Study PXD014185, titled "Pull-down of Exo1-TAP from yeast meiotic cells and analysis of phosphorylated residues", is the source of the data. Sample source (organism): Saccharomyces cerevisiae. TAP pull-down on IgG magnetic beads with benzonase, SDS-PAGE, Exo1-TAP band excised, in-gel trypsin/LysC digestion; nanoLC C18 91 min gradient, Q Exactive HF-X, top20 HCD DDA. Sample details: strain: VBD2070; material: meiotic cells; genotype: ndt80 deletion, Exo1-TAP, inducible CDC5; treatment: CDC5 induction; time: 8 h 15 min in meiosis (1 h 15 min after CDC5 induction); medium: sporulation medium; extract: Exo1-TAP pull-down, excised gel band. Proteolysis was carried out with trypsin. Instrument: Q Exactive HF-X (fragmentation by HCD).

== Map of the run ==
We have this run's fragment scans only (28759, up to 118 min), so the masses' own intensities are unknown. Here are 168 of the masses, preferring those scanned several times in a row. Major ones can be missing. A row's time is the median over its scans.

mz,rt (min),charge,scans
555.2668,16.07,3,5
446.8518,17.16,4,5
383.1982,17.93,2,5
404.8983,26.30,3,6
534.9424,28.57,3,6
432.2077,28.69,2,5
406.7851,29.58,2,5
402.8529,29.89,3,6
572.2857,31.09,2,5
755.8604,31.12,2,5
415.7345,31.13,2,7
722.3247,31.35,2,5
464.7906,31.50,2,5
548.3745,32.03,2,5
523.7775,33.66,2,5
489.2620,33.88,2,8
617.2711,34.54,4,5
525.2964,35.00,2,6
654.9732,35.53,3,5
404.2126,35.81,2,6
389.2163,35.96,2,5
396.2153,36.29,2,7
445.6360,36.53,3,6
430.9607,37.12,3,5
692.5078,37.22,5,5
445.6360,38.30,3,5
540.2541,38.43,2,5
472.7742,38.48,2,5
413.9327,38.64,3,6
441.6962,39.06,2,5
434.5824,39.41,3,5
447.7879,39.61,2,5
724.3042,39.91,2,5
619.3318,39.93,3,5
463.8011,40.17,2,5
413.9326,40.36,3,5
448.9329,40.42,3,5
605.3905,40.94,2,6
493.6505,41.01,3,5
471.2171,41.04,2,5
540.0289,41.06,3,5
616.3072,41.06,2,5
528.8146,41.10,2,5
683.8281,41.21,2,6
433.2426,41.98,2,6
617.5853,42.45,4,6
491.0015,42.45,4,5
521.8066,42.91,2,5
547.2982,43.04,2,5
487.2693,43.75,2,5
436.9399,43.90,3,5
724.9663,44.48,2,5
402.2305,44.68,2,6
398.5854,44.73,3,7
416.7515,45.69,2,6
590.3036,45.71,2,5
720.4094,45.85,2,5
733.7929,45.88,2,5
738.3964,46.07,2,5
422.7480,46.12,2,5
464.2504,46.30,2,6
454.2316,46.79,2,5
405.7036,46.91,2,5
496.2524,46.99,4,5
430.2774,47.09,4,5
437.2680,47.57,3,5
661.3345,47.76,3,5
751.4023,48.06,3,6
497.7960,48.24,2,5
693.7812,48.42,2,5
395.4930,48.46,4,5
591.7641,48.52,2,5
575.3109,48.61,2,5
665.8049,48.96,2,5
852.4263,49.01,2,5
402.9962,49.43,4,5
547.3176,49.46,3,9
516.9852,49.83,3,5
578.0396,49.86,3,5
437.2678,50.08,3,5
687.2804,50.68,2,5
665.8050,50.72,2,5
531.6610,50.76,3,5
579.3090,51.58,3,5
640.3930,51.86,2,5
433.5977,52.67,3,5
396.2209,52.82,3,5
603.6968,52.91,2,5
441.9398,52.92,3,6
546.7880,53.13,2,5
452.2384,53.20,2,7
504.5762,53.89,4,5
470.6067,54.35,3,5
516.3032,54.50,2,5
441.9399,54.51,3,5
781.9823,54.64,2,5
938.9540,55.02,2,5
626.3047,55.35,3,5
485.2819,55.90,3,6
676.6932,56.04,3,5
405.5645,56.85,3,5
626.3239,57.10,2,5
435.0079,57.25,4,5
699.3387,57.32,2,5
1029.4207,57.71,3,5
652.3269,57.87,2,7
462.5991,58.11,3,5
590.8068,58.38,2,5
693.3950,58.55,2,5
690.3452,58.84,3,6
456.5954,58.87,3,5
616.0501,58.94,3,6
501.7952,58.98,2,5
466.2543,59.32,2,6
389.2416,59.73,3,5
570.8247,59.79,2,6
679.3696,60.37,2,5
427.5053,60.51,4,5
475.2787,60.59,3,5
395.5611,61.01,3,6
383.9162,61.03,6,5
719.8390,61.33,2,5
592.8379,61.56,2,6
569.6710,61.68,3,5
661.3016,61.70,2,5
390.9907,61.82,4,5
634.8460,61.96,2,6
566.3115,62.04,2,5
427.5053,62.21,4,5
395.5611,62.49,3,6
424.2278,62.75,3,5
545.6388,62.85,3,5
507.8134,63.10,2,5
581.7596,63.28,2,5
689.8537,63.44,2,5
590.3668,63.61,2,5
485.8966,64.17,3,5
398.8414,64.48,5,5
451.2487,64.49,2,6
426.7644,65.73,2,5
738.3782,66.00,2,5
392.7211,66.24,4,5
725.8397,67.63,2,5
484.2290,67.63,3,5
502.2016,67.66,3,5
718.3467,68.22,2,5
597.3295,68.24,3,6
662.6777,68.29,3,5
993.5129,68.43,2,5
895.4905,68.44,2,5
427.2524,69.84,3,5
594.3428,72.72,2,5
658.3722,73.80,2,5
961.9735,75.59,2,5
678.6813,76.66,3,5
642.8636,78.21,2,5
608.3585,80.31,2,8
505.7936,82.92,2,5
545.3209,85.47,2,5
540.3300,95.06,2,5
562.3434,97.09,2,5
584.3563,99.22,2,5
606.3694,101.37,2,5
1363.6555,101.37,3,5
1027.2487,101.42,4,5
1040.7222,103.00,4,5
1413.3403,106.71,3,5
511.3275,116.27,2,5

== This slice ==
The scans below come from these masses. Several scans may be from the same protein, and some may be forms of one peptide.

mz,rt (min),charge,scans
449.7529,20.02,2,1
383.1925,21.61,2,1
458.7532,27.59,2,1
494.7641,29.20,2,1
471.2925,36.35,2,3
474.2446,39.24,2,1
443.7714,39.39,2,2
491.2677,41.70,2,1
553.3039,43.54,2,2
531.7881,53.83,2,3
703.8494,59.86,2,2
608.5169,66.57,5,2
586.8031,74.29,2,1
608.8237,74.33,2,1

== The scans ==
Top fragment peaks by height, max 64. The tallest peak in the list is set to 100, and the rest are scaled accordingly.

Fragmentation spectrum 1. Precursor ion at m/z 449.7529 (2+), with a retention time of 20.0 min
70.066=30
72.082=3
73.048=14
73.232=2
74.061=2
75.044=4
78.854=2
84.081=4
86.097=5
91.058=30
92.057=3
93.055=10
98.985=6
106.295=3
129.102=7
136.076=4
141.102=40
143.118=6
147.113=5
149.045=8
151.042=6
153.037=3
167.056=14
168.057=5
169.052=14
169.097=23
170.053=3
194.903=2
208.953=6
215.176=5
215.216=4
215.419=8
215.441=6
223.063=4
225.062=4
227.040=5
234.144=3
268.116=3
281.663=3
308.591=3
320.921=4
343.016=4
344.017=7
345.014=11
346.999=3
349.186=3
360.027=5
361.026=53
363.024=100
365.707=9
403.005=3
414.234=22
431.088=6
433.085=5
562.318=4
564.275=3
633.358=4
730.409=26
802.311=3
Fragment assignments: 70.066 immonium P, 72.082 immonium V, 74.061 immonium T, 84.081 immonium K-NH3, 129.102 y(1)-H2O, 141.102 a(2), 147.113 y(1), 169.097 b(2), 234.144 y(2), 281.663 y(5)++, 365.707 y(7)++, 414.234 y(8)++, 562.318 y(5), 633.358 y(6), 730.409 y(7)
Best candidate: APPAVQTSK - 99%

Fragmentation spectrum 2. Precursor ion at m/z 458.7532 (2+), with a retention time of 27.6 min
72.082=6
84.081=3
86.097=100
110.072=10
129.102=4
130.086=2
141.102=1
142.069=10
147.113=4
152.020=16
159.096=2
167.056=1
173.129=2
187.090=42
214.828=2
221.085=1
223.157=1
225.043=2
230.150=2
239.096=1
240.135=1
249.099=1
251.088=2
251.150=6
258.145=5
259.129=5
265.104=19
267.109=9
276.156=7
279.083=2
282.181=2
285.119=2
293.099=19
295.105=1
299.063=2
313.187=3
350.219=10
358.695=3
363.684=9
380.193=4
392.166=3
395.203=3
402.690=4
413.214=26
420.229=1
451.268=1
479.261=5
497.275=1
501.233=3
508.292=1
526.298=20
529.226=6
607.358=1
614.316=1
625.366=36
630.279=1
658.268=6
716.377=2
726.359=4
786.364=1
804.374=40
Fragment assignments: 72.082 immonium V, 84.081 immonium K-NH3, 86.097 immonium L/I, 129.102 y(1)-H2O, 130.086 y(1)-NH3, 147.113 y(1), 173.129 a(2), 258.145 y(2)-H2O, 259.129 y(2)-NH3, 276.156 y(2), 358.695 y(6)++, 716.377 y(6)
Best candidate: VTPELTEK - 85%; or none of these - 15%

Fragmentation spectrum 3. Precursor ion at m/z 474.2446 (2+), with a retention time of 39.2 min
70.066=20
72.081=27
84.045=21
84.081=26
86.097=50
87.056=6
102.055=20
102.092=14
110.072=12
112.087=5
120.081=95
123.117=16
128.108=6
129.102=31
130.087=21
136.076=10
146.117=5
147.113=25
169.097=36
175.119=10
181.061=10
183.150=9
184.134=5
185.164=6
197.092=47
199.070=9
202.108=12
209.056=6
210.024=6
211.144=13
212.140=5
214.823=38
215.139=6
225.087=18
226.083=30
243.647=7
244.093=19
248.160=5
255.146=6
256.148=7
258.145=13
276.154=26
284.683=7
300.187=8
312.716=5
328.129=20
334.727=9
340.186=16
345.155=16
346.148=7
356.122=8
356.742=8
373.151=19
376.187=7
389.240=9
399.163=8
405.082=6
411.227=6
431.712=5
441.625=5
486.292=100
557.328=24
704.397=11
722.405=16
Fragment assignments: 70.066 immonium P, 84.045 immonium E-H2O, 84.081 immonium K-NH3, 86.097 immonium L/I, 87.056 immonium N, 102.055 a(1), 120.081 immonium F, 129.102 y(1)-H2O, 130.087 y(1)-NH3, 147.113 y(1), 169.097 AP internal, 183.150 PL-CO internal, 211.144 PL internal, 226.083 b(2)-H2O, 243.647 y(4)++, 244.093 b(2), 258.145 y(2)-H2O, 276.154 y(2), 340.186 PLE internal, 373.151 b(3)-H2O, 389.240 y(3), 411.227 APLE internal, 486.292 y(4), 557.328 y(5), 704.397 y(6)
Best candidate: ENFAPLEK - 98%

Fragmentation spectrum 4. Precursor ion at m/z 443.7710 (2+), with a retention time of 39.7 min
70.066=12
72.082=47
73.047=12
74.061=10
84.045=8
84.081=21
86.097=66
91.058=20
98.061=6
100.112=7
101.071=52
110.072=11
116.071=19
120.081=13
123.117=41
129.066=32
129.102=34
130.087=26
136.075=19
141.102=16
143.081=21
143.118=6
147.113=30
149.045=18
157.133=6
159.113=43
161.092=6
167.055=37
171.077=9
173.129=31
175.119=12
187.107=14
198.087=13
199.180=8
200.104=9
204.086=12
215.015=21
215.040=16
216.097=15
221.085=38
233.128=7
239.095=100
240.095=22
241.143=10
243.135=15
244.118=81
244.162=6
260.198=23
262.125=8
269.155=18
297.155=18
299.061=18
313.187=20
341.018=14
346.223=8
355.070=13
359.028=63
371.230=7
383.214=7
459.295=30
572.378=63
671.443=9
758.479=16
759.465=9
Fragment assignments: 72.082 immonium V, 84.045 immonium Q-NH3, 84.081 immonium K-NH3, 86.097 immonium L/I, 101.071 a(2), 129.066 b(2), 129.102 y(1)-H2O, 130.087 y(1)-NH3, 147.113 y(1), 198.087 b(3)-H2O, 216.097 b(3), 260.198 y(2), 297.155 b(4)-H2O, 313.187 LAQ internal, 371.230 y(3)-NH3, 459.295 y(4), 572.378 y(5), 671.443 y(6), 758.479 y(7)
Best candidate: GASVLAQIK - 95%

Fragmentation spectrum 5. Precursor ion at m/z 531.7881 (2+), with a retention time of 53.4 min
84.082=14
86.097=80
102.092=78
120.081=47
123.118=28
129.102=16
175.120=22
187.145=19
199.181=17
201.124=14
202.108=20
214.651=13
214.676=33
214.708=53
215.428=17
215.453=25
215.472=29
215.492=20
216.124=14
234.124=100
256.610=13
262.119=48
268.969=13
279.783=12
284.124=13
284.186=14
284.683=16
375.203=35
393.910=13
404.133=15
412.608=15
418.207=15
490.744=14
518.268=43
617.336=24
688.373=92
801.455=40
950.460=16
Fragment assignments: -
Best candidate: unknown

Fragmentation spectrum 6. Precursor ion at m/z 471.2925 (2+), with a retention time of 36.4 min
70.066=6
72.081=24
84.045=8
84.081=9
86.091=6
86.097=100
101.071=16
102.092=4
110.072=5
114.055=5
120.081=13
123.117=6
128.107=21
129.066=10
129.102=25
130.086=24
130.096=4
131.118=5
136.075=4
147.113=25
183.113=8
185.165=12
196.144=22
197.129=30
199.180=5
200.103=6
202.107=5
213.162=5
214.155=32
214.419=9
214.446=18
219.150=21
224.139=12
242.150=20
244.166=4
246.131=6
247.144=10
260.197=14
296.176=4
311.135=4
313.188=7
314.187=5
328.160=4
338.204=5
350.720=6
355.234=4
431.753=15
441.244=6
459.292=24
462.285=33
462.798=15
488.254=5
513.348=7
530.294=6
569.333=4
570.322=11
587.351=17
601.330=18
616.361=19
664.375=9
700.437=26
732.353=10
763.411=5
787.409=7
Fragment assignments: 84.045 immonium Q-NH3, 84.081 immonium K-NH3, 86.097 immonium L/I, 101.071 a(1), 129.102 y(1)-H2O, 130.086 y(1)-NH3, 147.113 y(1), 200.103 QA internal, 214.155 a(2), 224.139 b(2)-H2O, 242.150 b(2), 260.197 y(2), 313.188 LQA internal, 328.160 QAQ internal, 338.204 b(3)-NH3, 350.720 y(6)++, 355.234 b(3), 441.244 LQAQ internal, 459.292 y(4), 462.285 parent-H2O++, 570.322 y(5)-NH3, 587.351 y(5), 664.375 b(6)-H2O, 700.437 y(6)
Best candidate: QILQAQIK - 75%; or none of these - 25%

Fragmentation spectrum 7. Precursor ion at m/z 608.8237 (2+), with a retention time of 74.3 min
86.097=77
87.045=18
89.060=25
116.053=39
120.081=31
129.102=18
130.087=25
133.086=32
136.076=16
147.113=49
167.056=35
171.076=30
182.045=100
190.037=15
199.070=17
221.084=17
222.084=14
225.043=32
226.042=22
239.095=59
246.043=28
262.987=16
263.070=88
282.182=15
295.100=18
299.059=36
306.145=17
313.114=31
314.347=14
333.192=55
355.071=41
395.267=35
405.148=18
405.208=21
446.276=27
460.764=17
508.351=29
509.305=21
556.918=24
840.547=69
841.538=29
Fragment assignments: 86.097 immonium L/I, 129.102 y(1)-H2O, 130.087 y(1)-NH3, 147.113 y(1), 199.070 b(2)-CH4SO, 263.070 b(2), 282.182 PAL internal, 313.114 b(3)-CH4SO, 333.192 y(2), 395.267 PALI internal, 446.276 y(3), 508.351 PALII internal
Best candidate: DM[+15.9949]NPALIIWK - 99%

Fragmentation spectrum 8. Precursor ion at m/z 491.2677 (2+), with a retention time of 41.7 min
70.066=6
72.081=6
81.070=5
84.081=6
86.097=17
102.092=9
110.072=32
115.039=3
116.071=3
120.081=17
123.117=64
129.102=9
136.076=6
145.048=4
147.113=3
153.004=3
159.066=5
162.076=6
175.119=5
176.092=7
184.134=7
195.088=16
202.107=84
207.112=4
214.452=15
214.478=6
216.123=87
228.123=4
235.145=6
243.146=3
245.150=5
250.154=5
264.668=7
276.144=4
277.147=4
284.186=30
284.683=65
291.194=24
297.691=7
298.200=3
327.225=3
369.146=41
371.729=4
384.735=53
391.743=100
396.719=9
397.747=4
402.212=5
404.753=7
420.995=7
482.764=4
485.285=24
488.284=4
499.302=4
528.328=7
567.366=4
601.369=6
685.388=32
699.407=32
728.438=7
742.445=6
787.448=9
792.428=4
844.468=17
Fragment assignments: 86.097 immonium L/I, 110.072 immonium H, 175.119 y(1), 195.088 b(2), 488.284 y(4), 601.369 y(5), 787.448 y(6), 844.468 y(7)
Best candidate: HGWLLAER - 90%

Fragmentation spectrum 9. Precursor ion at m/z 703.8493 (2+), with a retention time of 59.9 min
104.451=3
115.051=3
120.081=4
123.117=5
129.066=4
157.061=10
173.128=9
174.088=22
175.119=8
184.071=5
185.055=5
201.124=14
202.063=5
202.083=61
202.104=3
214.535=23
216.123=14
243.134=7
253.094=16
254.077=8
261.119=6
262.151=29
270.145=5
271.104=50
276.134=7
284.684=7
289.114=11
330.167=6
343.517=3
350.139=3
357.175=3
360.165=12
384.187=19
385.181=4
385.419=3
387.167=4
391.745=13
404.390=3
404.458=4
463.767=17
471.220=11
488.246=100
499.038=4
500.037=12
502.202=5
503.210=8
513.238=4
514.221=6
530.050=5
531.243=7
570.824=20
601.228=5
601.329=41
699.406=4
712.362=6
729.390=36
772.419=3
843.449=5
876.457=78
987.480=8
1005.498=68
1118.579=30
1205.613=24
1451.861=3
Fragment assignments: 120.081 immonium F, 173.128 SL-CO internal, 174.088 a(2), 175.119 y(1), 184.071 b(2)-H2O, 185.055 b(2)-NH3, 201.124 SL internal, 202.083 b(2), 243.134 LE internal, 261.119 a(3), 262.151 y(2), 271.104 b(3)-H2O, 276.134 FQ internal, 289.114 b(3), 330.167 SLE internal, 384.187 b(4)-H2O, 471.220 y(4)-NH3, 488.246 y(4), 531.243 b(5), 601.329 y(5), 712.362 y(6)-NH3, 729.390 y(6), 876.457 y(7), 987.480 y(8)-H2O, 1005.498 y(8), 1118.579 y(9), 1205.613 y(10)
Best candidate: NSSLEFQLPESR - 99%

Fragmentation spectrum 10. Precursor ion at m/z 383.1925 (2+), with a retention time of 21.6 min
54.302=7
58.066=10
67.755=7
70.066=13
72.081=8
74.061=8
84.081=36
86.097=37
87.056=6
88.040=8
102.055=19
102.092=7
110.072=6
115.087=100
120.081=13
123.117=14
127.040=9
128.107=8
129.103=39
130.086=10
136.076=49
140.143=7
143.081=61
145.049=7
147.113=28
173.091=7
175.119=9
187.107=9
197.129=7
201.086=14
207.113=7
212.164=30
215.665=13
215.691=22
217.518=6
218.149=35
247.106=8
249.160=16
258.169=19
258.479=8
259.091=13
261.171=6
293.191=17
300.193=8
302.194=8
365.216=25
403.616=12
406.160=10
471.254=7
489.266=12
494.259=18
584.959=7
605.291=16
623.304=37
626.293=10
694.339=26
Fragment assignments: 84.081 immonium K-NH3, 102.055 immonium E, 115.087 a(2), 120.081 immonium F, 129.103 y(1)-H2O, 130.086 y(1)-NH3, 143.081 b(2), 147.113 y(1), 218.149 y(2), 365.216 y(3), 406.160 EEF internal, 494.259 y(4), 605.291 y(5)-H2O, 623.304 y(5), 694.339 y(6)
Best candidate: AAEEFAK - 99%

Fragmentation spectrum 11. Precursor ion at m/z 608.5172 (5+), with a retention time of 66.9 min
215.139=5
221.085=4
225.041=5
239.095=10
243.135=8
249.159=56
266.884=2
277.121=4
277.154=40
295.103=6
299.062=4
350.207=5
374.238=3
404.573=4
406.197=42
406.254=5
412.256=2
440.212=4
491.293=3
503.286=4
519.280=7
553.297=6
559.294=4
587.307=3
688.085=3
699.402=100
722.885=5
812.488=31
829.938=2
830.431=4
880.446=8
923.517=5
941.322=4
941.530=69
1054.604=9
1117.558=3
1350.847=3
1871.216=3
Fragment assignments: -
Best candidate: not identified
Seems to contain ions of: YLELPVENLK (2+, m/z 609.34): 277.154 b(2), 374.238 y(3), 406.197 b(3), 503.286 y(4), 519.280 b(4), 699.402 y(6), 812.488 y(7), 941.530 y(8)

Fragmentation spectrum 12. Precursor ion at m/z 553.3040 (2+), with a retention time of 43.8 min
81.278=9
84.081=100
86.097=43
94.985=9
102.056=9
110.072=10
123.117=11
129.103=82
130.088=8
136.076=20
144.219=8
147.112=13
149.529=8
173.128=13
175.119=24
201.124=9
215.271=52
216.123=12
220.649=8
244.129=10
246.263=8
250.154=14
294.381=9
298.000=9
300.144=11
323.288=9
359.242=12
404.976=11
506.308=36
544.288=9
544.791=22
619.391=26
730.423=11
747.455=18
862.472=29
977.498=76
Fragment assignments: 84.081 immonium K-NH3, 86.097 immonium L/I, 175.119 y(1), 244.129 b(2), 359.242 y(3), 506.308 y(4), 544.288 parent-H2O++, 544.791 parent-NH3++, 619.391 y(5), 730.423 y(6)-NH3, 747.455 y(6), 862.472 y(7), 977.498 y(8)
Best candidate: KDDQIFALR - 99%

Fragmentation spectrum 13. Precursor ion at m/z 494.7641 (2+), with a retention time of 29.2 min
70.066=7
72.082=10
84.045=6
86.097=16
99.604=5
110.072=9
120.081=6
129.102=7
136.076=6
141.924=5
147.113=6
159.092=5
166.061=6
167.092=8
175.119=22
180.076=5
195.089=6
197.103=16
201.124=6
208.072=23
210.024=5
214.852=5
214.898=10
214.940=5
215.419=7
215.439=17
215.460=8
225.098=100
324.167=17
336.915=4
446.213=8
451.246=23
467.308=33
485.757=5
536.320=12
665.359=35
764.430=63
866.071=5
Fragment assignments: 72.082 immonium V, 84.045 immonium E-H2O, 86.097 immonium L/I, 110.072 immonium H, 120.081 immonium F, 175.119 y(1), 197.103 a(2), 225.098 b(2), 324.167 b(3), 451.246 y(7)++, 485.757 parent-H2O++, 536.320 y(4), 665.359 y(5), 764.430 y(6)
Best candidate: SHVETFIR - 98%

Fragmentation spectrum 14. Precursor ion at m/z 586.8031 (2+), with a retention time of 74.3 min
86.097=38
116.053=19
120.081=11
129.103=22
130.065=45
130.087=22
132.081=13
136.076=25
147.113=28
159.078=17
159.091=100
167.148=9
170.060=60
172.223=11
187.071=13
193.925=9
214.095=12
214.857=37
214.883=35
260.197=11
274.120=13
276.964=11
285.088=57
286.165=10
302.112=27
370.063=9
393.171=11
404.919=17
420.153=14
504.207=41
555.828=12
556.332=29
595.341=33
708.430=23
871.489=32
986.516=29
Fragment assignments: 86.097 immonium L/I, 120.081 immonium F, 129.103 y(1)-H2O, 130.087 y(1)-NH3, 136.076 immonium Y, 147.113 y(1), 159.091 immonium W, 260.197 y(2), 274.120 a(2), 302.112 b(2), 595.341 y(5), 708.430 y(6), 871.489 y(7), 986.516 y(8)
Best candidate: WDYIFSTIK - 99%

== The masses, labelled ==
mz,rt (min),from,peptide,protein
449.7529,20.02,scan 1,APPAVQTSK,ARP8
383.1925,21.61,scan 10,AAEEFAK,ARP8
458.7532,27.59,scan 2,VTPELTEK,MLS1
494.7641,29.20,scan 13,SHVETFIR,ARP8
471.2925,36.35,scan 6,QILQAQIK (uncertain),"ARP8, if the peptide is right"
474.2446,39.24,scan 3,ENFAPLEK,ARP8
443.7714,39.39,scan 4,GASVLAQIK,ARP8
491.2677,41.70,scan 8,HGWLLAER,ARP8
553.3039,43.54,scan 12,KDDQIFALR,ARP8
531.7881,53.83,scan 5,unknown,-
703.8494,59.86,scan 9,NSSLEFQLPESR,ARP8
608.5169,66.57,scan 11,unknown,-
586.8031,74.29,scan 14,WDYIFSTIK,MLS1 (or a close relative)
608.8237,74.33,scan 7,DM[+15.9949]NPALIIWK,ARP8

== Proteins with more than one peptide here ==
- Scans 1, 3, 4, 7, 8, 9, 10, 12 and 13: 9 peptides of Actin-like protein ARP8 (ARP8, Q12386). These scans cover residues 124-132, 166-172, 211-219, 461-468, 557-564, 627-638, 698-705 and 835-853 of its 881 residues. Scan 6 may belong here too.
- Scans 2 and 14: 2 peptides of Malate synthase 1 (MLS1, P30952). These scans cover residues 288-296 and 485-492 of its 554 residues. 1 of the peptides could also come from a close relative.